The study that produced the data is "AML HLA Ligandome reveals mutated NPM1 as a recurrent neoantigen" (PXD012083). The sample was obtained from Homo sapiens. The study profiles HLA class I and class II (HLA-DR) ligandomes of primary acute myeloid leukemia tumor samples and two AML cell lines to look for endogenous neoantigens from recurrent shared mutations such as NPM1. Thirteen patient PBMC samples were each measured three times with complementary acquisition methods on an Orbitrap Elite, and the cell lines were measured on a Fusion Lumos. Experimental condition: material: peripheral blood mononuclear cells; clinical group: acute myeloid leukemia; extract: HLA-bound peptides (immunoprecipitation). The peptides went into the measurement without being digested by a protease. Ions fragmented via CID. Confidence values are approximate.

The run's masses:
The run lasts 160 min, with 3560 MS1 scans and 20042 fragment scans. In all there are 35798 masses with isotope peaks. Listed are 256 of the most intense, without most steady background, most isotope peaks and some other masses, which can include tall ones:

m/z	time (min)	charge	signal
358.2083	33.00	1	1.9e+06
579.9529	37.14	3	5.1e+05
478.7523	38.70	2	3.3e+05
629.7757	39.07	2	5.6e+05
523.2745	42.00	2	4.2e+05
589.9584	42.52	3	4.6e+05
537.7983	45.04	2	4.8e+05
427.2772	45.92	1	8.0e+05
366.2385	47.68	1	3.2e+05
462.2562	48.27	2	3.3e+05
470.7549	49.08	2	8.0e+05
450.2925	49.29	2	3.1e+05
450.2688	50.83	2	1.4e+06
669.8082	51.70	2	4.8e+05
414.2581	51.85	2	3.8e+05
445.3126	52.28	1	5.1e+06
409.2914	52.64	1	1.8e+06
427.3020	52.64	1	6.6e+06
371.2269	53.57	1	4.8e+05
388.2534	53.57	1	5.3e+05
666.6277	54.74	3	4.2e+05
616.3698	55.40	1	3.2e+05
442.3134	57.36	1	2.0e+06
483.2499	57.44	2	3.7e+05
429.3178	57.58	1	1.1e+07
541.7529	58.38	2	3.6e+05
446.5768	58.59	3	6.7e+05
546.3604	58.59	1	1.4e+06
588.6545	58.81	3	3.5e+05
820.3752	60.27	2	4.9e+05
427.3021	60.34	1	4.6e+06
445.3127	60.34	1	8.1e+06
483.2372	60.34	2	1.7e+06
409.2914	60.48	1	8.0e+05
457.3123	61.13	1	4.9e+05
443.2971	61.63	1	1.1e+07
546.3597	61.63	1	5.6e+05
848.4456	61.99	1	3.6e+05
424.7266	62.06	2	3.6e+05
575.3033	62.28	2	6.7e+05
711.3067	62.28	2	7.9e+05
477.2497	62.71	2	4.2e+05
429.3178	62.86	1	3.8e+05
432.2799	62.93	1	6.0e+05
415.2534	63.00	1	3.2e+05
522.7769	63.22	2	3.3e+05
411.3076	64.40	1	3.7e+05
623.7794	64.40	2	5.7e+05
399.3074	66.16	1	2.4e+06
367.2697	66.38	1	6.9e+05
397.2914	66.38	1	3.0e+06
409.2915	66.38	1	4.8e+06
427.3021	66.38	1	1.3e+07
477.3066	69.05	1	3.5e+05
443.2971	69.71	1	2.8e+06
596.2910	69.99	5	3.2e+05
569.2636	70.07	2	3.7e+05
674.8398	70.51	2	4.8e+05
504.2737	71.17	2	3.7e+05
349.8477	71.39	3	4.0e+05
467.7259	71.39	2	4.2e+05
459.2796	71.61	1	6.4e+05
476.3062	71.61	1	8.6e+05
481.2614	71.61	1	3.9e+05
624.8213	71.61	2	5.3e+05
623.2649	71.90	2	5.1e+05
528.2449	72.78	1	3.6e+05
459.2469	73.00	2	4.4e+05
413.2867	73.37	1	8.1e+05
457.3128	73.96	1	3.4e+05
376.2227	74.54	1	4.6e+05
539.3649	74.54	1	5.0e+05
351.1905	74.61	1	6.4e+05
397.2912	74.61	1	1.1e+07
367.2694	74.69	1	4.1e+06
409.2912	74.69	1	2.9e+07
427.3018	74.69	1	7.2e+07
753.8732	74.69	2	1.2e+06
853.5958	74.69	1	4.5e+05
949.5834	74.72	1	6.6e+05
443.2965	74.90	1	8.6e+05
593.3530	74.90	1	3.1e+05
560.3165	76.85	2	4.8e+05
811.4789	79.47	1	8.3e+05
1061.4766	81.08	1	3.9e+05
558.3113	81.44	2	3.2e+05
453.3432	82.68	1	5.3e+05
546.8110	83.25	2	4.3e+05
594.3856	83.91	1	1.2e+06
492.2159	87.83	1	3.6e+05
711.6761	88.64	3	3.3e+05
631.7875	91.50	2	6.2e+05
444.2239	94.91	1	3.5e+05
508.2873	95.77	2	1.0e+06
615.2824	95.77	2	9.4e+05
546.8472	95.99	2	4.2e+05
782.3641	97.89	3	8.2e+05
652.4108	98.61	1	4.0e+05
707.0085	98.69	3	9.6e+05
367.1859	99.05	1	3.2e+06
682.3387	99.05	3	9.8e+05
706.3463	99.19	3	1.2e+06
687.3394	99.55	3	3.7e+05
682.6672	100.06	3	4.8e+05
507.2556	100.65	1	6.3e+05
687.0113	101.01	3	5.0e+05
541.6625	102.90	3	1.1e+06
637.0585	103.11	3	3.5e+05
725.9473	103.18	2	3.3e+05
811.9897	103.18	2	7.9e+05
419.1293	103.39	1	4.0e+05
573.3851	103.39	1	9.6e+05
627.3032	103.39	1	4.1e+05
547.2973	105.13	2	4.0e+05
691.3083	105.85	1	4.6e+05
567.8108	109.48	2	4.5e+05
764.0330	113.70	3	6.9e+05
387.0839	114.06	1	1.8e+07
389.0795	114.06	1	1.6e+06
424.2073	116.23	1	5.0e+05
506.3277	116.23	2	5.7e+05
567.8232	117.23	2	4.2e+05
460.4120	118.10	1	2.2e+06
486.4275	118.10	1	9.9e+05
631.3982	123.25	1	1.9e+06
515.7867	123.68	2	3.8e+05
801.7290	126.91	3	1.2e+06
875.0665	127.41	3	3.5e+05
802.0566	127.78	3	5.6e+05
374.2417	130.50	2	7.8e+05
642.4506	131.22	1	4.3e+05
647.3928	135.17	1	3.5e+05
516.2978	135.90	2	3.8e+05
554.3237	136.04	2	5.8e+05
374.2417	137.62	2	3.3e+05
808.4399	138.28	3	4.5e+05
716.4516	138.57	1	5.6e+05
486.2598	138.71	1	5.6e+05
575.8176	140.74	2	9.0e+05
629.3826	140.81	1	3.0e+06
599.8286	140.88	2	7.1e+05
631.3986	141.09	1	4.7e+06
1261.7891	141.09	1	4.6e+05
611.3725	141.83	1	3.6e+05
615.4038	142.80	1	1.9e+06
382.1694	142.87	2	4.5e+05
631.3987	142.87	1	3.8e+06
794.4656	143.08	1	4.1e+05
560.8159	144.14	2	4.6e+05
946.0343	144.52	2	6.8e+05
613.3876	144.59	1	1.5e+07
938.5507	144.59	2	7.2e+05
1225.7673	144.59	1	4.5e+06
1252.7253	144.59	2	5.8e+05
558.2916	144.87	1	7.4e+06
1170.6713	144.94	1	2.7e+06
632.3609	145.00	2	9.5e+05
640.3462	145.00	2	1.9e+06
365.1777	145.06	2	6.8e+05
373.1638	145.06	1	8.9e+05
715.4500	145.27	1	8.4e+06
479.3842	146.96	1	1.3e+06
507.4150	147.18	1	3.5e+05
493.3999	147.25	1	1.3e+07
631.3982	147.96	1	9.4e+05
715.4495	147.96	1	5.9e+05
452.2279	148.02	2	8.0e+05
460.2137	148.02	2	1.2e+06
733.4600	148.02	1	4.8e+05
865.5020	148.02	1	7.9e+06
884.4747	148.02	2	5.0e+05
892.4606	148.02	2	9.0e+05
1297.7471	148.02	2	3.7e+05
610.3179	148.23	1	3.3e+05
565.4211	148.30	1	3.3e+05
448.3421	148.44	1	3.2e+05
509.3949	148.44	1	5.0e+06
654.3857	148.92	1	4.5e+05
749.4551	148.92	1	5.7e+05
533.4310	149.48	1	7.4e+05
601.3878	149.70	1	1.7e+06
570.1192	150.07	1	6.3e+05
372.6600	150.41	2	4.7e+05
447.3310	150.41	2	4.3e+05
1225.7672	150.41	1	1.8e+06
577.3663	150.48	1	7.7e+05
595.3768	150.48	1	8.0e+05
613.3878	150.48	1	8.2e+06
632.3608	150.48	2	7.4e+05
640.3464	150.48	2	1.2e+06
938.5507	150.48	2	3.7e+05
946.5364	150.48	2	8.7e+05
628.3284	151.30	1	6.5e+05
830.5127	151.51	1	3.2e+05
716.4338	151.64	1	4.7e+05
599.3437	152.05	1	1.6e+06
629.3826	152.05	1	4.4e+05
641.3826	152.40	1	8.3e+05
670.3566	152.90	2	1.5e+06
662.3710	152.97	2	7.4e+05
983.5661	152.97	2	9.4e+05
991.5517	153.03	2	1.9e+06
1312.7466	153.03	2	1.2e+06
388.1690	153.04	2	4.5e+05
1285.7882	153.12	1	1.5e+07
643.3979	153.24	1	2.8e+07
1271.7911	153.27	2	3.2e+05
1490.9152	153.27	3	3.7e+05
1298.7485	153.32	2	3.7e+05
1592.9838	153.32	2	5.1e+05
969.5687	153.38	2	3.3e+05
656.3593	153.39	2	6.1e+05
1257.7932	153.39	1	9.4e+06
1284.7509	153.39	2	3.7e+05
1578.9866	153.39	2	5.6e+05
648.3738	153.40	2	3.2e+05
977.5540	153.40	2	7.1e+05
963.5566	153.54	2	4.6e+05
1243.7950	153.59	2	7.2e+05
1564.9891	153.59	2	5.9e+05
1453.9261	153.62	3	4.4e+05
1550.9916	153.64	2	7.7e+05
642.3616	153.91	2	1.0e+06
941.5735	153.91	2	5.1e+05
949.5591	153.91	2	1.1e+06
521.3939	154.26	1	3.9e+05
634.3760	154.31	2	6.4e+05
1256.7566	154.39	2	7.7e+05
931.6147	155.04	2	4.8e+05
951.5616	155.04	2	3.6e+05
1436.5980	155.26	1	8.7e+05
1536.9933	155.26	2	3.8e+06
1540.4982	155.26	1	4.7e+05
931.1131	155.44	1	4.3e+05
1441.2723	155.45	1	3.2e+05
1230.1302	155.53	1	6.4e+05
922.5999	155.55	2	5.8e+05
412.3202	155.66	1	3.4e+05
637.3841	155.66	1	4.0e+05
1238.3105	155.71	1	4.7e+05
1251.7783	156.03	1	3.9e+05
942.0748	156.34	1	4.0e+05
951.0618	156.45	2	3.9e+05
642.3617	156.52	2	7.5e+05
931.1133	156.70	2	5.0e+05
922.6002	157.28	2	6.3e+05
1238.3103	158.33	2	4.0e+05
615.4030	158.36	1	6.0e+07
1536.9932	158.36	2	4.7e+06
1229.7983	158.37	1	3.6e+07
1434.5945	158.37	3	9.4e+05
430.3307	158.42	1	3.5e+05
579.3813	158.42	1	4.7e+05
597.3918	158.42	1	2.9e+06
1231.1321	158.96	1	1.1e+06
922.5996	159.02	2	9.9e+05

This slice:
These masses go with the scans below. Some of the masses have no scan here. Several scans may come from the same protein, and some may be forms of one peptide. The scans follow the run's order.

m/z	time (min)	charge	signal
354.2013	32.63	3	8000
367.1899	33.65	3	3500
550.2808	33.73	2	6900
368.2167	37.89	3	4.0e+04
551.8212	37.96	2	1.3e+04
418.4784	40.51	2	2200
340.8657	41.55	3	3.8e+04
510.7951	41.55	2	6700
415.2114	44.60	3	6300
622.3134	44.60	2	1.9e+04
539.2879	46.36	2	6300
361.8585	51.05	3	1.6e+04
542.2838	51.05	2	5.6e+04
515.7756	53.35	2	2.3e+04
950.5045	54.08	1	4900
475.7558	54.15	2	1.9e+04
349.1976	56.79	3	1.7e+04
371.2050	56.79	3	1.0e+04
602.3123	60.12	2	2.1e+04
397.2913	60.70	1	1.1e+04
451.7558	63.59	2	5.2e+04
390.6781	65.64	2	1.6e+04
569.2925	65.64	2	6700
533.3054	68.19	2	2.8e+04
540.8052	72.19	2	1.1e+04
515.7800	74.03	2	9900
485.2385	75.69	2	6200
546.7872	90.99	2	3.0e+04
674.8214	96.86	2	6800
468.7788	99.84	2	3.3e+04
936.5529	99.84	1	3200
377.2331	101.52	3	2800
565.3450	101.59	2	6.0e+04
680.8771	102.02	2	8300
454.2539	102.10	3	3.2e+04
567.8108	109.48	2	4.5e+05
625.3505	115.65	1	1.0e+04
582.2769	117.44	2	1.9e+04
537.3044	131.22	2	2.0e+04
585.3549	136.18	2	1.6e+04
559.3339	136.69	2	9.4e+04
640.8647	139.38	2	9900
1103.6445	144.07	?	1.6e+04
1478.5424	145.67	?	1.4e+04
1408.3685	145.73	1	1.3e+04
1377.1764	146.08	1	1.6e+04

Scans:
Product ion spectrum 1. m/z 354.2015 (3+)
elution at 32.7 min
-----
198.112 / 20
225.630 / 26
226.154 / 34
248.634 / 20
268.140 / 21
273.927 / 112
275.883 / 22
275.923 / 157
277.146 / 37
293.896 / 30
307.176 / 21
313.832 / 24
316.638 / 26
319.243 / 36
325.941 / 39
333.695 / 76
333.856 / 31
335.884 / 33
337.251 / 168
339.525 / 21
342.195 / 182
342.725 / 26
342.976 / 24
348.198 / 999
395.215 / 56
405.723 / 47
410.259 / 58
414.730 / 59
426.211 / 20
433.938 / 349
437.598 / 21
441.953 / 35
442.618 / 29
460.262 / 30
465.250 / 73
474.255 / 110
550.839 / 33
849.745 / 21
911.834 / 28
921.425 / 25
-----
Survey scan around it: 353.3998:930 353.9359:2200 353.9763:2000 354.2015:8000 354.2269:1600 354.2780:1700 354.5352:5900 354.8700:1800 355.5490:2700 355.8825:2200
Matched peaks:
333.695	y_6++
395.215	b_3
198.112	b_3++
248.634	b_4++
277.146	b_5++
414.730	b_7++
465.250	b_8++
268.140	b_5-H2O++
405.723	b_7-H2O++
348.198	precursor-H2O+++
Plausible peptides:
1) TRHTGFKTL: high
From: ARL14 effector protein (ARL14EP, Q8N8R7)

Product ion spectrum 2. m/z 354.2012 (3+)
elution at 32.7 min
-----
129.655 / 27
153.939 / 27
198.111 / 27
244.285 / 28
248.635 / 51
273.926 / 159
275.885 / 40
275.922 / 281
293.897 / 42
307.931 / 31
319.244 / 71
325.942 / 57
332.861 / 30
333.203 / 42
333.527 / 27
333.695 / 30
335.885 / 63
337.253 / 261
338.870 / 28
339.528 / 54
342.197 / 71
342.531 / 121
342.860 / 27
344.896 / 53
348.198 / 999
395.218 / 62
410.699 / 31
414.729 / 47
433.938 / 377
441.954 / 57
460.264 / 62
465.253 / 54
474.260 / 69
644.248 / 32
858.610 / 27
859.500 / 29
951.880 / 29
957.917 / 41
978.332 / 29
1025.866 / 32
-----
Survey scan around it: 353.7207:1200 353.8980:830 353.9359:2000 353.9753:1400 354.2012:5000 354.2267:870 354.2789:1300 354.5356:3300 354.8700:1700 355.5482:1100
Same precursor as scan 1 and at about the same time. Recurring here: scan 1's b_3, b_3++, b_4++, b_7++, b_8++ and y_6++.
Matched peaks:
333.695	y_6++
395.218	b_3
198.111	b_3++
248.635	b_4++
414.729	b_7++
465.253	b_8++
348.198	precursor-H2O+++
Plausible peptides:
1) TRHTGFKTL: fairly high
From: ARL14 effector protein (ARL14EP, Q8N8R7)

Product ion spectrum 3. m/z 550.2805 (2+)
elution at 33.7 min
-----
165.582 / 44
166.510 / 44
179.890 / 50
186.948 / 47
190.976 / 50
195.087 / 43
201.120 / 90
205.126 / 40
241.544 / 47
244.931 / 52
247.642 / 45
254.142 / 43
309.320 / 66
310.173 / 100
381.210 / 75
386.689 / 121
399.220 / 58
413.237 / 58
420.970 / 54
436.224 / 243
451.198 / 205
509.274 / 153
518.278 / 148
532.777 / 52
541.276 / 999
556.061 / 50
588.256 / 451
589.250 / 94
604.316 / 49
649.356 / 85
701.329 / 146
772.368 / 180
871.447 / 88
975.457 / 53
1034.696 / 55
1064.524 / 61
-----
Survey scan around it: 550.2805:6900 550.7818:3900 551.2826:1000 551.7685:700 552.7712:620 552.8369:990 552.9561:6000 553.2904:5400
Matched peaks:
451.198	y_3
588.256	y_4
701.329	y_5
772.368	y_6
386.689	y_6++
871.447	y_7
436.224	y_7++
399.220	b_4
649.356	b_6
310.173	b_3-H2O
381.210	b_4-H2O
201.120	a_2
518.278	precursor-CH4SO++
541.276	precursor-H2O++
Plausible peptides:
1) EVVAIHREM(+15.99): high
From: Tyrosine-protein kinase Fes/Fps (FES, P07332)

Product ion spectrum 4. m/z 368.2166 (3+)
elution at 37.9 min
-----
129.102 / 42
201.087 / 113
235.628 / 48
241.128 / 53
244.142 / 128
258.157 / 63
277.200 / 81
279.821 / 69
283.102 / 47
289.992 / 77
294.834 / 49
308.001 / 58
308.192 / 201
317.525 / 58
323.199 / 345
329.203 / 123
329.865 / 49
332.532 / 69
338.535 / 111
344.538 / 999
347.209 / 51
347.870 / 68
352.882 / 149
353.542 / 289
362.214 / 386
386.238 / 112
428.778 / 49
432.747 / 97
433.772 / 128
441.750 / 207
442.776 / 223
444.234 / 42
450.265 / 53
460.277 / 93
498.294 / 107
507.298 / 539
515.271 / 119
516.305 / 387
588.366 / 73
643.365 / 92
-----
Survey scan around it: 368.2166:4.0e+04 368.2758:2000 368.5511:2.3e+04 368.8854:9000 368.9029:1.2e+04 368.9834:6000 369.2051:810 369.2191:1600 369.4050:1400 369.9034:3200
Matched peaks:
460.277	y_4
588.366	y_5
258.157	b_2
444.234	b_3
515.271	b_4
643.365	b_5
386.238	b_6++
442.776	b_7++
507.298	b_8++
201.087	y_2-H2O
241.128	b_2-NH3
433.772	b_7-H2O++
498.294	b_8-H2O++
362.214	precursor-H2O+++
Plausible peptides:
1) TRWAKKIEA: high
From: Large ribosomal subunit protein eL14 (RPL14, P50914)

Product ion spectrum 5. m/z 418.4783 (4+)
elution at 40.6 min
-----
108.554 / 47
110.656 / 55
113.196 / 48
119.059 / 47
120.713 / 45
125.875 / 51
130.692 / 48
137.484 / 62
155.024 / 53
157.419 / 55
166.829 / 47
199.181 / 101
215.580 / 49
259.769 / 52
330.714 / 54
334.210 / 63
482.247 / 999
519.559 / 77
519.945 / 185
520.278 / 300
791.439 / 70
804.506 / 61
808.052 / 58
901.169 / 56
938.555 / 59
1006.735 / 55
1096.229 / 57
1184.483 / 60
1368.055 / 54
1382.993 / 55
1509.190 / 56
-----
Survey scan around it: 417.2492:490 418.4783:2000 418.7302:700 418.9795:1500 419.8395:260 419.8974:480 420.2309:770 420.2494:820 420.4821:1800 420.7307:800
Matched peaks: nothing assigned
Plausible peptides: none found

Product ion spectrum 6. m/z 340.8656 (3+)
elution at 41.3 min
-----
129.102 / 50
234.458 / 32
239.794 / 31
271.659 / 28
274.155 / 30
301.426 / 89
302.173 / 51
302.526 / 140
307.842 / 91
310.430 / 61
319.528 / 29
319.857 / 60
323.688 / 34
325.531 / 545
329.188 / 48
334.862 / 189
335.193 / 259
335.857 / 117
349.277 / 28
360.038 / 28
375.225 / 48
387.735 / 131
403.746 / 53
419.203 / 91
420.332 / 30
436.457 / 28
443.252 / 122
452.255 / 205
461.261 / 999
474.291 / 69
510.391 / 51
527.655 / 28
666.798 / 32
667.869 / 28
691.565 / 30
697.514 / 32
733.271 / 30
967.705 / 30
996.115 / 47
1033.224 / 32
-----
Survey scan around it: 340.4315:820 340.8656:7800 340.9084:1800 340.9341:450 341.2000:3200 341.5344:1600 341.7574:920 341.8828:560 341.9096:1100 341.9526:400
Matched peaks:
375.225	y_3
474.291	y_4
302.526	y_7+++
419.203	b_3
274.155	b_4++
323.688	b_5++
387.735	b_6++
452.255	b_7++
443.252	b_7-H2O++
334.862	precursor-H2O+++
335.193	precursor-NH3+++
Plausible peptides:
1) DRFKVKEV: high
From: RING finger and CHY zinc finger domain-containing protein 1 (RCHY1, Q96PM5)

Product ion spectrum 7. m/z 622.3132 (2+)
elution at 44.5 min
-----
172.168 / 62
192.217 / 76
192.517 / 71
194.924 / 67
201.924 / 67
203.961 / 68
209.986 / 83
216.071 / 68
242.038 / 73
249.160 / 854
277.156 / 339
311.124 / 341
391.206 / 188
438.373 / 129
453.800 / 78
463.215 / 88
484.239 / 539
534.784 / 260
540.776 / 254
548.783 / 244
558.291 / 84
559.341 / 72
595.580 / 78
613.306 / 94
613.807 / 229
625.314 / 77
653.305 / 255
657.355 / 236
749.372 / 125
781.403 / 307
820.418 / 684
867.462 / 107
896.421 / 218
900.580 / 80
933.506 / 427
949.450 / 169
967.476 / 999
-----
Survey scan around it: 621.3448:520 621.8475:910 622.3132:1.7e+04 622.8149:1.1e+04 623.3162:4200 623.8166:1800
Matched peaks:
311.124	y_2
653.305	y_5
781.403	y_6
391.206	y_6++
896.421	y_7
967.476	y_8
484.239	y_8++
540.776	y_9++
277.156	b_2
463.215	b_4
933.506	b_8
548.783	b_9++
949.450	y_8-H2O
249.160	a_2
613.306	precursor-H2O++
613.807	precursor-NH3++
Plausible peptides:
1) YIADKKDVYE: high
From: Acyl carrier protein, mitochondrial (NDUFAB1, O14561)

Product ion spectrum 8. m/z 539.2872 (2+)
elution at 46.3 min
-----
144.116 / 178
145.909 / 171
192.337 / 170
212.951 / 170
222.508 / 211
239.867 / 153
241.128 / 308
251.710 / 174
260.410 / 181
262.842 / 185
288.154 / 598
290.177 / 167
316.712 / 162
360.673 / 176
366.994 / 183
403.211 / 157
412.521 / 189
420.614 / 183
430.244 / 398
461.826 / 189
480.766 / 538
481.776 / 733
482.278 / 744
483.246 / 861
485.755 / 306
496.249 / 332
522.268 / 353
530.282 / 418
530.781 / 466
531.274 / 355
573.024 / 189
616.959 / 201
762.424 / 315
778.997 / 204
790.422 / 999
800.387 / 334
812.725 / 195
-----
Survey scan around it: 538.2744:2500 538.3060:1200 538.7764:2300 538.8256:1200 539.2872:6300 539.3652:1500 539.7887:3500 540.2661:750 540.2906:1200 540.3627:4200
Matched peaks: nothing assigned
Plausible peptides: unassigned

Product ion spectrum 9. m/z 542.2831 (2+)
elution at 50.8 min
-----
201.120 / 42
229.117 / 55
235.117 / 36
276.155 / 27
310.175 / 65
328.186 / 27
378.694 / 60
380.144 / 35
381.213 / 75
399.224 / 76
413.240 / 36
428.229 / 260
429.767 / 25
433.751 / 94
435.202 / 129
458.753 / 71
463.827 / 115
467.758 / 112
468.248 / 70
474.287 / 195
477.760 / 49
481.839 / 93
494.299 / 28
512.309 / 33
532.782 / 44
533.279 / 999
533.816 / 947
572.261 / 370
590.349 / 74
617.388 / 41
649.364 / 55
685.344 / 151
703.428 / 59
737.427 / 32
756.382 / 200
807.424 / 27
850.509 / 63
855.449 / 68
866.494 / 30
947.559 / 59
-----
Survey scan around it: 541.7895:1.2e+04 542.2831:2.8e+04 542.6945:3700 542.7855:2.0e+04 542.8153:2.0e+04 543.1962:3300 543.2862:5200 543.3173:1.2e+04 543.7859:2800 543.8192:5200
Against scan 3, this peptide measures about 15.99 Da lighter. The peaks in common include scan 3's b_4 and b_6. Shifted by that mass, divided by the ion's charge: that scan's y_3 to 435.202, y_4 to 572.261, y_5 to 685.344, y_6 to 756.382, y_6++ to 378.694.
Matched peaks:
435.202	y_3
572.261	y_4
685.344	y_5
756.382	y_6
378.694	y_6++
855.449	y_7
428.229	y_7++
477.760	y_8++
229.117	b_2
328.186	b_3
399.224	b_4
512.309	b_5
649.364	b_6
467.758	b_8++
310.175	b_3-H2O
381.213	b_4-H2O
494.299	b_5-H2O
458.753	b_8-H2O++
201.120	a_2
533.279	precursor-H2O++
Plausible peptides:
1) EVVAIHREM: high
From: Tyrosine-protein kinase Fes/Fps (FES, P07332)
Probably co-isolated: TDYISKVKE/2 at m/z 541.79, with y_2 276.155, b_3 380.144, y_5 590.349, b_7 807.424, y_7 866.494

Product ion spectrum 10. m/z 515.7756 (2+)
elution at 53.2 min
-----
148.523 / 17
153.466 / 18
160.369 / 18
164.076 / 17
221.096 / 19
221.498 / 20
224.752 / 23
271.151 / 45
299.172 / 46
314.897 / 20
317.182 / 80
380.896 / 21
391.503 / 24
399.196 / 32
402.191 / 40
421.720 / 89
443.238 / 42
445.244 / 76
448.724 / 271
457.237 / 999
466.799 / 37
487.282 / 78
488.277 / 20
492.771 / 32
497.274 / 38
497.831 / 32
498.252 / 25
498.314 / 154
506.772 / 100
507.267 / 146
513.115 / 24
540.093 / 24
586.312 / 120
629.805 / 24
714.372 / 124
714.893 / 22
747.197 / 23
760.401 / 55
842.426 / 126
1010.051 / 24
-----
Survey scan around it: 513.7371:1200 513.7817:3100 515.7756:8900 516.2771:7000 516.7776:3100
Matched peaks:
317.182	y_3
445.244	y_4
760.401	y_7
271.151	b_2
402.191	b_3
586.312	b_5
714.372	b_6
842.426	b_7
421.720	b_7++
457.237	b_8++
299.172	y_3-H2O
498.252	b_4-NH3
448.724	b_8-NH3++
506.772	precursor-H2O++
507.267	precursor-NH3++
399.196	internal-AQQA
Plausible peptides:
1) NRMLAQQAV: high
From: Dolichyl-diphosphooligosaccharide--protein glycosyltransferase subunit 2 (RPN2, P04844)

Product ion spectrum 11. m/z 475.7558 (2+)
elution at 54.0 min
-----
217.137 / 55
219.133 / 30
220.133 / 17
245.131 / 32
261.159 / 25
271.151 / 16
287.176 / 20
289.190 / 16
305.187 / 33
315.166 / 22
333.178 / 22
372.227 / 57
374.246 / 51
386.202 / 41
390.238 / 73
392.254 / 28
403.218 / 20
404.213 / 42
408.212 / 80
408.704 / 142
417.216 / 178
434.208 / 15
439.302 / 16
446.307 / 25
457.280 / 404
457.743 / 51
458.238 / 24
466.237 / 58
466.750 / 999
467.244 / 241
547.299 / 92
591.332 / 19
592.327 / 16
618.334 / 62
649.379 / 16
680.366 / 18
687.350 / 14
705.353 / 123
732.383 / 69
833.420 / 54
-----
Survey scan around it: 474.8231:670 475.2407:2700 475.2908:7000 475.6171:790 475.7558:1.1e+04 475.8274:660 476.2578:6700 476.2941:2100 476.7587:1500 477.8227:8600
Matched peaks:
219.133	y_2
333.178	y_3
404.213	y_4
680.366	y_6
271.151	b_2
434.208	b_3
547.299	b_4
618.334	b_5
732.383	b_6
833.420	b_7
417.216	b_7++
315.166	y_3-H2O
386.202	y_4-H2O
408.212	b_7-H2O++
408.704	b_7-NH3++
466.750	precursor-H2O++
467.244	precursor-NH3++
Plausible peptides:
1) NRYIANTV: high
From: Dolichyl-diphosphooligosaccharide--protein glycosyltransferase subunit 2 (RPN2, P04844)

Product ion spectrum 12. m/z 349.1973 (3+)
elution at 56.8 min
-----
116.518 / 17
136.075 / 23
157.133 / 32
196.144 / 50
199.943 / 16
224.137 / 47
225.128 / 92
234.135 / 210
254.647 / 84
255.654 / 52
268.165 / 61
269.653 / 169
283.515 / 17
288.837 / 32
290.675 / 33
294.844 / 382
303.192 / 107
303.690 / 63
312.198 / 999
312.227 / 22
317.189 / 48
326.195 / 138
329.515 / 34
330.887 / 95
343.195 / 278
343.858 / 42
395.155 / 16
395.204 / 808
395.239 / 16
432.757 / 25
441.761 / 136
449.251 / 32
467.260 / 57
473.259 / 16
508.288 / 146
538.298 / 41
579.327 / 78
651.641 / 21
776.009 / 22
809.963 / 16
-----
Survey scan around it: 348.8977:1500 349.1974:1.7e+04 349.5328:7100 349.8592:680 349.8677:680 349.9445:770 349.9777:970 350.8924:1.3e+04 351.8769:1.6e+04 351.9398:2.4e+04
Matched peaks:
395.204	y_4
508.288	y_5
254.647	y_5++
579.327	y_6
467.260	b_5
234.135	b_5++
538.298	b_6
269.653	b_6++
326.195	b_7++
449.251	b_5-H2O
225.128	b_5-H2O++
317.189	b_7-H2O++
343.195	precursor-H2O+++
Plausible peptides:
1) SPKPGALHPAA: fairly high
From: Voltage-dependent T-type calcium channel subunit alpha-1G (CACNA1G, O43497)

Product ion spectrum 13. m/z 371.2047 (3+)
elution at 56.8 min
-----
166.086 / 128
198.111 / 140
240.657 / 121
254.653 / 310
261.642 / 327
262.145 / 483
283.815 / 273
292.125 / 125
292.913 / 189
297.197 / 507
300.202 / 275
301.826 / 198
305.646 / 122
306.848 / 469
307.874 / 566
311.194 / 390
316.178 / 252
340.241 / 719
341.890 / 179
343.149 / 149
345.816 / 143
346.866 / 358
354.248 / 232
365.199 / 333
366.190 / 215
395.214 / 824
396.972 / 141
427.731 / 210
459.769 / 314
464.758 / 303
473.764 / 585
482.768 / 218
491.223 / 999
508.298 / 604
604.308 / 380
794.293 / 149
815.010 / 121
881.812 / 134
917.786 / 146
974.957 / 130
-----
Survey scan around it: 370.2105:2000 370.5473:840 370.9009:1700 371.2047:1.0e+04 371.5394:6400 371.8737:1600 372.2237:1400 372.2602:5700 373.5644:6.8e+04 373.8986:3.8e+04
Matched peaks:
166.086	y_1
491.223	y_4
604.308	y_5
427.731	y_7++
395.214	b_3
198.111	b_3++
508.298	b_4
254.653	b_4++
311.194	b_5++
473.764	b_8++
464.758	b_8-H2O++
365.199	precursor-H2O+++
Plausible peptides:
1) TRHLISTHF: high
From: Basement membrane-specific heparan sulfate proteoglycan core protein (HSPG2, P98160)

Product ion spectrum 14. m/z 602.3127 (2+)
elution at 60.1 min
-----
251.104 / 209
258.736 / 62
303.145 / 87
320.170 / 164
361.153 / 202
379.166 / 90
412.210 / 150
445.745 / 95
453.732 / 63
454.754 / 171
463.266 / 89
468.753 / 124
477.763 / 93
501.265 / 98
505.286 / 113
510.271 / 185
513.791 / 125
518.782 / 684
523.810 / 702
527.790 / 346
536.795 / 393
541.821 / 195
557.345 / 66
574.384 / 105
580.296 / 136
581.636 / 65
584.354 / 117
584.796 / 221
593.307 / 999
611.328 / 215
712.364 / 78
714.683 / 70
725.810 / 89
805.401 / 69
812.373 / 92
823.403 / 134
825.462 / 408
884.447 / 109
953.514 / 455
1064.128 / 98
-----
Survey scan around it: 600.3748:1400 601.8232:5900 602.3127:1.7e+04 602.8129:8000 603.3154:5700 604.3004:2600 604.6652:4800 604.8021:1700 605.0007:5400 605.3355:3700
Matched peaks:
251.104	y_2
379.166	y_3
593.307	y_5
884.447	y_7
320.170	b_2
611.328	b_4
712.364	b_5
825.462	b_6
953.514	b_7
527.790	b_8++
361.153	y_3-H2O
303.145	b_2-NH3
468.753	b_7-NH3++
518.782	b_8-H2O++
Plausible peptides:
1) YRYKTIQTM: high
From: Signal transducer and activator of transcription 4 (STAT4, Q14765)

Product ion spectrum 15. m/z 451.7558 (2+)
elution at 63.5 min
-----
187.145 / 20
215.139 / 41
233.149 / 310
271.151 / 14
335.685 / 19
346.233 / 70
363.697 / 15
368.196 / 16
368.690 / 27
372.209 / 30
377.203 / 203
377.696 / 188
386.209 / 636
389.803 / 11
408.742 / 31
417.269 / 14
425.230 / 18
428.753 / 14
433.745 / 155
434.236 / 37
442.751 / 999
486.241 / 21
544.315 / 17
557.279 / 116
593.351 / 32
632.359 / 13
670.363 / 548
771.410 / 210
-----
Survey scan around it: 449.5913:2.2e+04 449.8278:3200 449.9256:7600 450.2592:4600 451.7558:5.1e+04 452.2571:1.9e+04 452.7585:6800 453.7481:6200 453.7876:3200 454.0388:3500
Matched peaks:
233.149	y_2
346.233	y_3
417.269	y_4
632.359	y_6
271.151	b_2
486.241	b_4
557.279	b_5
670.363	b_6
335.685	b_6++
771.410	b_7
386.209	b_7++
215.139	y_2-H2O
377.203	b_7-H2O++
377.696	b_7-NH3++
442.751	precursor-H2O++
Plausible peptides:
1) NRNTALTL: high
From: Ankyrin repeat and KH domain-containing protein 1 (ANKHD1, Q8IWZ3) (or a close relative)

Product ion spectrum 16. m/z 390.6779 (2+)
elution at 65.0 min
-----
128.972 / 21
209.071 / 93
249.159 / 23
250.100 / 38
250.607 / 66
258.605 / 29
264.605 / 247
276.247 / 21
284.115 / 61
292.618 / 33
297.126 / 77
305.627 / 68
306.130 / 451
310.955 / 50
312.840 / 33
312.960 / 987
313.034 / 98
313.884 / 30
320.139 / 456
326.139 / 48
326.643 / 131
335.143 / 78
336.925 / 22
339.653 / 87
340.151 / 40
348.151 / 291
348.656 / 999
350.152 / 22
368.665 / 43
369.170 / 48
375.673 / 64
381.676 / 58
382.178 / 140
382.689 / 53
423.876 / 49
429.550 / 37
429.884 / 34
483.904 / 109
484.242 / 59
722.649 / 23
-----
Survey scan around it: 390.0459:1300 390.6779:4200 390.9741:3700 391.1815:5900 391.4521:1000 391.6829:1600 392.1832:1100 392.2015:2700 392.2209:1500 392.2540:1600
Matched peaks: nothing assigned
Plausible peptides: none found

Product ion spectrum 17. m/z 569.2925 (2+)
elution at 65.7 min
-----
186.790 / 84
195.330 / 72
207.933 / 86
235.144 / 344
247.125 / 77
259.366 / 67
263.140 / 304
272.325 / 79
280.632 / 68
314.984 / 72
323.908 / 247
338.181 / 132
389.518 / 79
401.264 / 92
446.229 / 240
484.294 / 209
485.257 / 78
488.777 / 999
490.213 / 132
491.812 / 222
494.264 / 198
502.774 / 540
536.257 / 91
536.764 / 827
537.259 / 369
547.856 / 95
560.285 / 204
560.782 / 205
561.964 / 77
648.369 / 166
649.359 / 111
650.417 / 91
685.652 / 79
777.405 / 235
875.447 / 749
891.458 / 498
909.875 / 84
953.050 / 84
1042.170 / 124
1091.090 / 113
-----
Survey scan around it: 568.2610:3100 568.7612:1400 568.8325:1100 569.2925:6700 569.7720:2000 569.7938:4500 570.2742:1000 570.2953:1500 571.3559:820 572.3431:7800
Matched peaks:
247.125	y_2
490.213	y_4
875.447	y_8
263.140	b_2
648.369	b_6
777.405	b_7
891.458	b_8
446.229	b_8++
502.774	b_9++
494.264	b_9-NH3++
235.144	a_2
560.285	precursor-H2O++
560.782	precursor-NH3++
Plausible peptides:
1) YVSKGLENID: high
From: NADH dehydrogenase [ubiquinone] 1 alpha subcomplex subunit 1 (NDUFA1, O15239)

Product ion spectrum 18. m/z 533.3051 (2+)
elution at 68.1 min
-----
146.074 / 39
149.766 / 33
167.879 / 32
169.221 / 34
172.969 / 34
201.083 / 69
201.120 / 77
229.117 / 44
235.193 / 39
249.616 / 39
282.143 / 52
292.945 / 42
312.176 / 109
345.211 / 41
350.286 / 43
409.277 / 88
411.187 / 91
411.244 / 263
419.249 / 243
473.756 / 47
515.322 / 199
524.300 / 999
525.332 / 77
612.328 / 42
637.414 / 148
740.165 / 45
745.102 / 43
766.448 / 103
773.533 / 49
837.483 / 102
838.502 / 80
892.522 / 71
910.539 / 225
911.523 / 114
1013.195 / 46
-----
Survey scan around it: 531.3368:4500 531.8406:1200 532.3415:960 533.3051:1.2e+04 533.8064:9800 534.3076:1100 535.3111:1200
Matched peaks:
312.176	y_2
411.244	y_3
637.414	y_5
766.448	y_6
837.483	y_7
419.249	y_7++
229.117	b_2
910.539	b_8
282.143	b_3-H2O
411.187	b_4-H2O
892.522	b_8-H2O
201.120	a_2
524.300	precursor-H2O++
Plausible peptides:
1) EVAELLVRH: high
From: Poly [ADP-ribose] polymerase tankyrase-1 (TNKS, O95271)

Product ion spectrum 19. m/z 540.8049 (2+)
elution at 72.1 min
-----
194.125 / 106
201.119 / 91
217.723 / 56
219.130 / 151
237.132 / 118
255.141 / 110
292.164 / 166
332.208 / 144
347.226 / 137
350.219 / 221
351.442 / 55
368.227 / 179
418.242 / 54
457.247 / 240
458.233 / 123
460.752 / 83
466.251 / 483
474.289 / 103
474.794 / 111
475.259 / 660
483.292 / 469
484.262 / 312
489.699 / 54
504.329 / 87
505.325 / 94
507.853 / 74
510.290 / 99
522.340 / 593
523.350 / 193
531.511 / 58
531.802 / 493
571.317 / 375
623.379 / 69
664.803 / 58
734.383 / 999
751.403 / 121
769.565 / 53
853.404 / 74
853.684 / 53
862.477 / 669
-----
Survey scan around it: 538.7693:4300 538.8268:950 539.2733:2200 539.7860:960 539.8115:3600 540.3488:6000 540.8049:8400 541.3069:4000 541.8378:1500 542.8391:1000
Matched peaks:
219.130	y_2
347.226	y_3
510.290	y_4
623.379	y_5
483.292	y_8++
458.233	b_4
571.317	b_5
734.383	b_6
862.477	b_7
475.259	b_8++
201.119	y_2-H2O
474.289	y_8-H2O++
466.251	b_8-H2O++
531.802	precursor-H2O++
292.164	internal-YK
474.794	y_8-H2O++ 13C
Plausible peptides:
1) DRSVLYKSL: high
From: ER membrane protein complex subunit 1 (EMC1, Q8N766)

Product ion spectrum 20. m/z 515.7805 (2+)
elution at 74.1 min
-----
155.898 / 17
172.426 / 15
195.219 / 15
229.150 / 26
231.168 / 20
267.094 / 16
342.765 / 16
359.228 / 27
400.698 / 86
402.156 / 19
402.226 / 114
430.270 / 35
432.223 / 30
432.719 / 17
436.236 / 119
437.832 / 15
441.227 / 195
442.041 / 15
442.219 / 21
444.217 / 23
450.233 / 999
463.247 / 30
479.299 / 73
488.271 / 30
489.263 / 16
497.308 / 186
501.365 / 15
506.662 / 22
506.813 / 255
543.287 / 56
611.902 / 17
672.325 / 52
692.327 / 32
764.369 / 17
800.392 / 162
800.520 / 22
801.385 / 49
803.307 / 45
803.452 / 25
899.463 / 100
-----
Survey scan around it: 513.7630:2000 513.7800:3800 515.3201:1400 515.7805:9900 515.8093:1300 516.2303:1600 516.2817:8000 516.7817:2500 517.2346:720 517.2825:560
Matched peaks:
231.168	y_2
359.228	y_3
488.271	y_4
444.217	b_4
543.287	b_5
672.325	b_6
800.392	b_7
400.698	b_7++
899.463	b_8
450.233	b_8++
441.227	b_8-H2O++
Plausible peptides:
1) DRATVEQVL: high
From: Serine/threonine-protein kinase RIO1 (RIOK1, Q9BRS2)

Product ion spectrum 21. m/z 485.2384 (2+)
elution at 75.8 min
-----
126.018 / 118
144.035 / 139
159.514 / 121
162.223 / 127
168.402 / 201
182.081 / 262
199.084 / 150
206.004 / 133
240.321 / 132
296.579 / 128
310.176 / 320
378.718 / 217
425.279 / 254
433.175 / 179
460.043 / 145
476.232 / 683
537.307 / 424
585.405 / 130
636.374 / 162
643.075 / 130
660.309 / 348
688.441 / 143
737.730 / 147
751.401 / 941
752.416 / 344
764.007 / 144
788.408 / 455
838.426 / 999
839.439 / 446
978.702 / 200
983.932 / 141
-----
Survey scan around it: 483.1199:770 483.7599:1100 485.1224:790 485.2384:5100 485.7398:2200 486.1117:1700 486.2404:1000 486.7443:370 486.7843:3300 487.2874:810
Matched peaks:
182.081	y_1
310.176	y_2
537.307	y_4
636.374	y_5
751.401	y_6
838.426	y_7
433.175	b_4
660.309	b_6
788.408	b_7
476.232	precursor-H2O++
Plausible peptides:
1) MSDVNLKY: high
From: Microtubule-actin cross-linking factor 1, isoforms 1/2/3/4/5 (MACF1, Q9UPN3)

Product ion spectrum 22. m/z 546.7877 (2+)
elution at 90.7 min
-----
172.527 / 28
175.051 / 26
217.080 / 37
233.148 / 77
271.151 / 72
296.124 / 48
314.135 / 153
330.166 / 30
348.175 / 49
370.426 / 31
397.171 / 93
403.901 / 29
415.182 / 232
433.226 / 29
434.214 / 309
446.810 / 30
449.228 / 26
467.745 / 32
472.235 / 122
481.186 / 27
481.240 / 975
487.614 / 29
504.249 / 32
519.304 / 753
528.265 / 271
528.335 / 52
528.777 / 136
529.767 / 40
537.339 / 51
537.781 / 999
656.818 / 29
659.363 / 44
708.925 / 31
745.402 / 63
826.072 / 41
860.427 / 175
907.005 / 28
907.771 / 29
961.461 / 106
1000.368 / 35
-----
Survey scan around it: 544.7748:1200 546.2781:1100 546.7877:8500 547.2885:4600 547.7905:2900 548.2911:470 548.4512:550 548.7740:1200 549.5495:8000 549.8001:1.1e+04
Matched peaks:
233.148	y_2
348.175	y_3
659.363	y_6
434.214	b_3
745.402	b_6
860.427	b_7
961.461	b_8
481.240	b_8++
330.166	y_3-H2O
472.235	b_8-H2O++
537.781	precursor-H2O++
217.080	internal-DT
528.265	internal-PTLDT
Plausible peptides:
1) NYRPTLDTL: low
2) NRYLPTDTL: very low
More than one peptide fits the precursor and some of the fragments.

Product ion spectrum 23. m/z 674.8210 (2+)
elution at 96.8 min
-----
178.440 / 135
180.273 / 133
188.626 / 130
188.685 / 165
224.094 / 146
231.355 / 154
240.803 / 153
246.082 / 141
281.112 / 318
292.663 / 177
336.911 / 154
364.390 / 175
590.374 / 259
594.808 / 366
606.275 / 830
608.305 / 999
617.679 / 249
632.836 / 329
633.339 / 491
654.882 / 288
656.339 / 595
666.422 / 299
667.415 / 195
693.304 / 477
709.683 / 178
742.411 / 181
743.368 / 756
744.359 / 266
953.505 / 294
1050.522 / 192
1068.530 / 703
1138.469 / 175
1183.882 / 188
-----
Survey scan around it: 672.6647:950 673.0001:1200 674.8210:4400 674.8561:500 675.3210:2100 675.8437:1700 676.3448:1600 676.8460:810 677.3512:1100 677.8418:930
Matched peaks:
281.112	y_2
606.275	y_5
693.304	y_6
656.339	b_6
743.368	b_7
953.505	b_9
1068.530	b_10
608.305	b_11++
1050.522	b_10-H2O
Plausible peptides:
1) LREEGASPLDFD: fairly high
From: Vesicle-fusing ATPase (NSF, P46459)

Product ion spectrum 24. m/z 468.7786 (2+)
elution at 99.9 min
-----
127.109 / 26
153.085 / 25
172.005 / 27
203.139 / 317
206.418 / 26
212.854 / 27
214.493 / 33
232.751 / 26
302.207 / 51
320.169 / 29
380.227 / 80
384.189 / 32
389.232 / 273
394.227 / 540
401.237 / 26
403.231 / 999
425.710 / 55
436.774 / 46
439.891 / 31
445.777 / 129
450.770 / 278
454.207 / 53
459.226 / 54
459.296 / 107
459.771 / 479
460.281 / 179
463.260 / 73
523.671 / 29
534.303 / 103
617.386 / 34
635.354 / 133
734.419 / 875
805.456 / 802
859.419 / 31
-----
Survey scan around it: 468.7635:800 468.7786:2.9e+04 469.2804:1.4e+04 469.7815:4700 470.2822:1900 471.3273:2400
Matched peaks:
203.139	y_2
302.207	y_3
617.386	y_6
320.169	b_2
534.303	b_4
635.354	b_5
734.419	b_6
805.456	b_7
403.231	b_7++
394.227	b_7-H2O++
459.771	precursor-H2O++
Plausible peptides:
1) YRTLTVAL: high
From: Intercellular adhesion molecule 2 (ICAM2, P13598)

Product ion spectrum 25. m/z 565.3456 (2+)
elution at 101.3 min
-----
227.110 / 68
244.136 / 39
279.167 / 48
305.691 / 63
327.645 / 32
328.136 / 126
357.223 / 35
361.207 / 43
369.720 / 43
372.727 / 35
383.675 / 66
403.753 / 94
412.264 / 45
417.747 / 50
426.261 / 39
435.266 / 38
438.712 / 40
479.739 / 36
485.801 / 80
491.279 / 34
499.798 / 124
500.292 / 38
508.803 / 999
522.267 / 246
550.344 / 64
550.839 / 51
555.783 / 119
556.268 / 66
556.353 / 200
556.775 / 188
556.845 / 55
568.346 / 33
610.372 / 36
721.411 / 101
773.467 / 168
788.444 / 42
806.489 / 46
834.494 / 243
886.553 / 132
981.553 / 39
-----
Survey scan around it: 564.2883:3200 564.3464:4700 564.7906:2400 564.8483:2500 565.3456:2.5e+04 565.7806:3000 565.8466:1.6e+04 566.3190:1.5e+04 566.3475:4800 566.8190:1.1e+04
Matched peaks:
279.167	y_2
773.467	y_6
886.553	y_7
244.136	b_2
357.223	b_3
610.372	b_5
305.691	b_5++
369.720	b_6++
426.261	b_7++
499.798	b_8++
435.266	y_7-NH3++
227.110	b_2-NH3
721.411	b_6-NH3
361.207	b_6-NH3++
834.494	b_7-NH3
417.747	b_7-NH3++
981.553	b_8-NH3
491.279	b_8-NH3++
Plausible peptides:
1) SRLPRQLFL: high
From: Lipase maturation factor 2 (LMF2, Q9BU23)

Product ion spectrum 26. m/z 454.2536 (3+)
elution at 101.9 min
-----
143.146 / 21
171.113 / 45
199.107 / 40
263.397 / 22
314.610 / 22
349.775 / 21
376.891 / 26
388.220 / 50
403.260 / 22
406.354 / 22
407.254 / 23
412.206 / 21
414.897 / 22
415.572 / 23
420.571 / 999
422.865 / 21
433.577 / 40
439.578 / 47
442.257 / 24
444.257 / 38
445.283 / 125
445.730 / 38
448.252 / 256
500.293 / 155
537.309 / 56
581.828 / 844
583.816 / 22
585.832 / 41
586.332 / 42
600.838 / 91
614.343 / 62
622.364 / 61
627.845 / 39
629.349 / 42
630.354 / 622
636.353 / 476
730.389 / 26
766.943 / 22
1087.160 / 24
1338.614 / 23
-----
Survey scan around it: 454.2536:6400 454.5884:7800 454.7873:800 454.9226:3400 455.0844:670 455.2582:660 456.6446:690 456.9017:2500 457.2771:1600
Matched peaks:
388.220	y_5
407.254	y_8++
500.293	y_9++
581.828	y_10++
630.354	y_11++
420.571	y_11+++
199.107	b_2
600.838	b_10++
636.353	b_11++
627.845	b_11-NH3++
171.113	a_2
448.252	precursor-H2O+++
Plausible peptides:
1) TPYWRLRLGGAA: high
From: Pituitary tumor-transforming gene 1 protein-interacting protein (PTTG1IP, P53801)

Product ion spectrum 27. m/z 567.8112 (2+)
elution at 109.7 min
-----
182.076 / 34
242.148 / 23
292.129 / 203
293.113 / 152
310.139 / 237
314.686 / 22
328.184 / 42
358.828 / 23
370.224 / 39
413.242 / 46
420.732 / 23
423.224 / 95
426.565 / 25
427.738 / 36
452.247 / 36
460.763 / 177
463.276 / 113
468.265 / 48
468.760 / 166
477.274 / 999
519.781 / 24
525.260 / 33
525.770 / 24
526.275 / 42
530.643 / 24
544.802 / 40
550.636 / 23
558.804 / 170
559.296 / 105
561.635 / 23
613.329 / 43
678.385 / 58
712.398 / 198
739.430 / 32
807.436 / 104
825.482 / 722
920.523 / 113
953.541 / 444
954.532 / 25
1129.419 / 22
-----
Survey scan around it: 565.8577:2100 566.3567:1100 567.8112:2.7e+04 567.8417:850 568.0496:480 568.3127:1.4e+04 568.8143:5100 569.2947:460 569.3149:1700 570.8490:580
Matched peaks:
310.139	y_2
423.224	y_3
807.436	y_6
920.523	y_7
460.763	y_7++
328.184	b_3
613.329	b_5
712.398	b_6
825.482	b_7
413.242	b_7++
953.541	b_8
477.274	b_8++
292.129	y_2-H2O
293.113	y_2-NH3
452.247	y_7-NH3++
468.265	b_8-H2O++
468.760	b_8-NH3++
558.804	precursor-H2O++
559.296	precursor-NH3++
242.148	internal-IQ
Plausible peptides:
1) DVIERVIQY: high
From: Nipped-B-like protein (NIPBL, Q6KC79)

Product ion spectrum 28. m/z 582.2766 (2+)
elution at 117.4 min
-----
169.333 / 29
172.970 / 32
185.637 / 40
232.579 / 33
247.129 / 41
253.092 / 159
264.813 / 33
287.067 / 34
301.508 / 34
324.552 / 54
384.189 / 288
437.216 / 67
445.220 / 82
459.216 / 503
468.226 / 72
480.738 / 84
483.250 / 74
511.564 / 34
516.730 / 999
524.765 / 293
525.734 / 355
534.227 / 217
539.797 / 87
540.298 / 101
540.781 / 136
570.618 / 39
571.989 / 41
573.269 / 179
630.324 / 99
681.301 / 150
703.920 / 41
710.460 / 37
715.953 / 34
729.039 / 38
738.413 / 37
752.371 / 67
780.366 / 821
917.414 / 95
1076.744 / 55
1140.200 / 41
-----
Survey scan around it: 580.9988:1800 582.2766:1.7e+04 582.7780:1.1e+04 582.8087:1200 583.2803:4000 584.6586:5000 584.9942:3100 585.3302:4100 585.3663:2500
Matched peaks:
247.129	y_2
384.189	y_3
483.250	y_4
630.324	y_5
524.765	y_8++
534.227	b_4
681.301	b_5
780.366	b_6
917.414	b_7
459.216	b_7++
516.730	b_8++
752.371	a_6
573.269	precursor-H2O++
253.092	internal-HD
Plausible peptides:
1) DRFDFVHDL: high
From: Clathrin heavy chain 1 (CLTC, Q00610)

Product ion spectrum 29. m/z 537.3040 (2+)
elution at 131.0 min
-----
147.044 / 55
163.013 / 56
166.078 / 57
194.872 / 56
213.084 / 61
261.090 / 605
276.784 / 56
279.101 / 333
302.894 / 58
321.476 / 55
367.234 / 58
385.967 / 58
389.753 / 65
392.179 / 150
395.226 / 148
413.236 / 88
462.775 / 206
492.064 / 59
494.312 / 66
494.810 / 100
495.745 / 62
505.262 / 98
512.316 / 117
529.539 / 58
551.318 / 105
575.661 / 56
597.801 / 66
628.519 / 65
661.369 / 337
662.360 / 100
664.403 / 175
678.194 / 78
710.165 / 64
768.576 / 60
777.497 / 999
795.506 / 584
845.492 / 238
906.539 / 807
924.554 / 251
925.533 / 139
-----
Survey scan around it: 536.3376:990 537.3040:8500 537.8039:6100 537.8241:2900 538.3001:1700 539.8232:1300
Matched peaks:
279.101	y_2
392.179	y_3
505.262	y_4
661.369	y_5
845.492	y_7
413.236	b_4
795.506	b_7
924.554	b_8
462.775	b_8++
261.090	y_2-H2O
395.226	b_4-H2O
664.403	b_6-H2O
777.497	b_7-H2O
906.539	b_8-H2O
512.316	internal-RLLE
Plausible peptides:
1) EVAIRLLEM: high
From: Kinase suppressor of Ras 1 (KSR1, Q8IVT5)

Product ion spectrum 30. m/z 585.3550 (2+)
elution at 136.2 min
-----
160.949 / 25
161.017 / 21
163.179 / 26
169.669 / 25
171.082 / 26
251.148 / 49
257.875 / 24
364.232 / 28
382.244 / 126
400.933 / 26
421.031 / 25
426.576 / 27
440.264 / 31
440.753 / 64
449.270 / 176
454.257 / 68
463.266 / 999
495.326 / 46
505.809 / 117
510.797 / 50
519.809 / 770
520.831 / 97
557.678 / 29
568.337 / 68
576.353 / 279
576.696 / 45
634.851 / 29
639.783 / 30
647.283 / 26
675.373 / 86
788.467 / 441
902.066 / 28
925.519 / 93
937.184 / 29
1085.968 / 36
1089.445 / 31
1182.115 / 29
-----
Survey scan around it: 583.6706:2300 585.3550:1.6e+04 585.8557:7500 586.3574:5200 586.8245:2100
Matched peaks:
382.244	y_3
495.326	y_4
520.831	y_8++
675.373	b_5
788.467	b_6
925.519	b_7
463.266	b_7++
519.809	b_8++
364.232	y_3-H2O
454.257	b_7-H2O++
510.797	b_8-H2O++
576.353	precursor-H2O++
251.148	internal-LH
Plausible peptides:
1) ERYLLLHLL: high
From: Serine/threonine-protein kinase tousled-like 1 (TLK1, Q9UKI8)

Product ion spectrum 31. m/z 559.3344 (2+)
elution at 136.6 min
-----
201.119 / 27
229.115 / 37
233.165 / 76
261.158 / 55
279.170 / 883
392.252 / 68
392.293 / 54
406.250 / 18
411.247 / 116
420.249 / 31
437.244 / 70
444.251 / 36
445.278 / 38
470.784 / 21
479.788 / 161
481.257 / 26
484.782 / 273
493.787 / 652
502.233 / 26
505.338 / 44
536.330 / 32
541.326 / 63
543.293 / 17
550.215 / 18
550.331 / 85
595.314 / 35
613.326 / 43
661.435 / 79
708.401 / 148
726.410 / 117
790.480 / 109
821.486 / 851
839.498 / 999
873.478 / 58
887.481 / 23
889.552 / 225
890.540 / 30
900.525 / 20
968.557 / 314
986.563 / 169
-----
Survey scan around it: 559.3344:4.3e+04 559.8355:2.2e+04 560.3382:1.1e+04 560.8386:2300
Matched peaks:
279.170	y_2
392.252	y_3
505.338	y_4
661.435	y_5
790.480	y_6
889.552	y_7
445.278	y_7++
229.115	b_2
613.326	b_5
726.410	b_6
839.498	b_7
420.249	b_7++
986.563	b_8
493.787	b_8++
261.158	y_2-H2O
595.314	b_5-H2O
708.401	b_6-H2O
821.486	b_7-H2O
411.247	b_7-H2O++
968.557	b_8-H2O
484.782	b_8-H2O++
550.331	precursor-H2O++
Plausible peptides:
1) EVVERILFI: high
From: TBC1 domain family member 13 (TBC1D13, Q9NVG8)

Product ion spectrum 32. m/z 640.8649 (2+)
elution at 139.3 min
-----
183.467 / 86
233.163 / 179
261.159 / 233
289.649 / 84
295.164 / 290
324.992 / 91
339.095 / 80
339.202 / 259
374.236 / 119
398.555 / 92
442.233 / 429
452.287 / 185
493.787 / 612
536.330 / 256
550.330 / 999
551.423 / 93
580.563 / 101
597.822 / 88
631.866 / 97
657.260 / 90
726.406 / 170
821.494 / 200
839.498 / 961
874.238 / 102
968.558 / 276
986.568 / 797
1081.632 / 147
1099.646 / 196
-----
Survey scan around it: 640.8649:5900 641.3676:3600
Compared with scan 31, the neutral mass is about 163.06 Da heavier. Shared peaks include scan 31's b_6, b_7, b_8 and b_8++. Shifted by that mass: scan 31's y_2 to 442.233 (y_3 here).
Matched peaks:
295.164	y_2
442.233	y_3
726.406	b_6
839.498	b_7
986.568	b_8
493.787	b_8++
1099.646	b_9
550.330	b_9++
821.494	b_7-H2O
968.558	b_8-H2O
1081.632	b_9-H2O
631.866	precursor-H2O++
233.163	internal-LF-CO
261.159	internal-LF
Plausible peptides:
1) EVVERILFIY: fairly high
From: TBC1 domain family member 13 (TBC1D13, Q9NVG8)

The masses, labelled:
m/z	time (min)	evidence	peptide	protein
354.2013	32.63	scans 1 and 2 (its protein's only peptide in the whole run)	TRHTGFKTL	ARL14EP (rests on one peptide)
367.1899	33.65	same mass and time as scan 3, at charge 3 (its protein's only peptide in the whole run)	EVVAIHREM(+15.99)	FES (rests on one peptide)
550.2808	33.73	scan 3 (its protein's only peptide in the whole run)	EVVAIHREM(+15.99)	FES (rests on one peptide)
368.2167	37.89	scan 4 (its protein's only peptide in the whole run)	TRWAKKIEA	RPL14 (rests on one peptide)
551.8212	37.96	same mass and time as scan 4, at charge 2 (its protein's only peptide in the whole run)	TRWAKKIEA	RPL14 (rests on one peptide)
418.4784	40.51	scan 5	unlabelled	-
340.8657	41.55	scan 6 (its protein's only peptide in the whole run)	DRFKVKEV	RCHY1 (rests on one peptide)
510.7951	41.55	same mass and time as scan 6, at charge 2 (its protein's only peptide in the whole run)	DRFKVKEV	RCHY1 (rests on one peptide)
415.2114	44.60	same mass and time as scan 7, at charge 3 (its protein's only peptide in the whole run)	YIADKKDVYE	NDUFAB1 (rests on one peptide)
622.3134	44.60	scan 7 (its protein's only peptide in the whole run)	YIADKKDVYE	NDUFAB1 (rests on one peptide)
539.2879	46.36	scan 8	unlabelled	-
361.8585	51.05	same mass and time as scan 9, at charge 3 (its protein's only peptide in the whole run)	EVVAIHREM	FES (rests on one peptide)
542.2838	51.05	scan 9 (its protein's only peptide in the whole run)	EVVAIHREM	FES (rests on one peptide)
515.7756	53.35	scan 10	NRMLAQQAV	RPN2
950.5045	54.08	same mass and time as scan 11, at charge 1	NRYIANTV	RPN2
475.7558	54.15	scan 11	NRYIANTV	RPN2
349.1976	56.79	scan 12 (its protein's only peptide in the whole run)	SPKPGALHPAA	CACNA1G (rests on one peptide)
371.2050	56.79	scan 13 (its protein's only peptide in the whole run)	TRHLISTHF	HSPG2 (rests on one peptide)
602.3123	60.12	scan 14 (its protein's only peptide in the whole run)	YRYKTIQTM	STAT4 (rests on one peptide)
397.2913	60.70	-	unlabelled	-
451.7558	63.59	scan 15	NRNTALTL	ANKHD1 (or a close relative)
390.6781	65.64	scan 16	unlabelled	-
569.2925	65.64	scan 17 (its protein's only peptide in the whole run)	YVSKGLENID	NDUFA1 (rests on one peptide)
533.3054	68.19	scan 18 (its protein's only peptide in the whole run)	EVAELLVRH	TNKS (rests on one peptide)
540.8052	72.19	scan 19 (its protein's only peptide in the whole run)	DRSVLYKSL	EMC1 (rests on one peptide)
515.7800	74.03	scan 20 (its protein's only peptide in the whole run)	DRATVEQVL	RIOK1 (rests on one peptide)
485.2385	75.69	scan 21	MSDVNLKY	MACF1
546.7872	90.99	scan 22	NYRPTLDTL (only a guess)	-
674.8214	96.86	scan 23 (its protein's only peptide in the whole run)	LREEGASPLDFD	NSF (rests on one peptide)
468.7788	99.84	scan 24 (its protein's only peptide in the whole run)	YRTLTVAL	ICAM2 (rests on one peptide)
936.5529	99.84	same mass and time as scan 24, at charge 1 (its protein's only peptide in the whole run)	YRTLTVAL	ICAM2 (rests on one peptide)
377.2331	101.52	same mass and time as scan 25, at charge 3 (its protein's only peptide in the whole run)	SRLPRQLFL	LMF2 (rests on one peptide)
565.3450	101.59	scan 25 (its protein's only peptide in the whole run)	SRLPRQLFL	LMF2 (rests on one peptide)
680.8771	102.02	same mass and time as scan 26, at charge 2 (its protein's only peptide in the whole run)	TPYWRLRLGGAA	PTTG1IP (rests on one peptide)
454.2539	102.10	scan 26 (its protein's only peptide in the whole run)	TPYWRLRLGGAA	PTTG1IP (rests on one peptide)
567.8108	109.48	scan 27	DVIERVIQY	NIPBL
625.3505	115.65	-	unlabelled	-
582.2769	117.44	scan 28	DRFDFVHDL	CLTC
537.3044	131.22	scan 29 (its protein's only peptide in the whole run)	EVAIRLLEM	KSR1 (rests on one peptide)
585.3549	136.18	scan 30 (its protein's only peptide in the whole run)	ERYLLLHLL	TLK1 (rests on one peptide)
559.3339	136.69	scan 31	EVVERILFI	TBC1D13
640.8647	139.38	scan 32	EVVERILFIY	TBC1D13
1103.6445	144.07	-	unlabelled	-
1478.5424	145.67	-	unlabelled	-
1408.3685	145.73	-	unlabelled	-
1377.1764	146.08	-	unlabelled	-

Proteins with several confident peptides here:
- Scans 10 and 11: 2 peptides of Dolichyl-diphosphooligosaccharide--protein glycosyltransferase subunit 2 (RPN2, P04844). These scans cover residues 356-363 and 618-626 of its 631 residues.
- Scans 31 and 32: 2 peptides of TBC1 domain family member 13 (TBC1D13, Q9NVG8). These scans cover residues 209-218 of its 400 residues.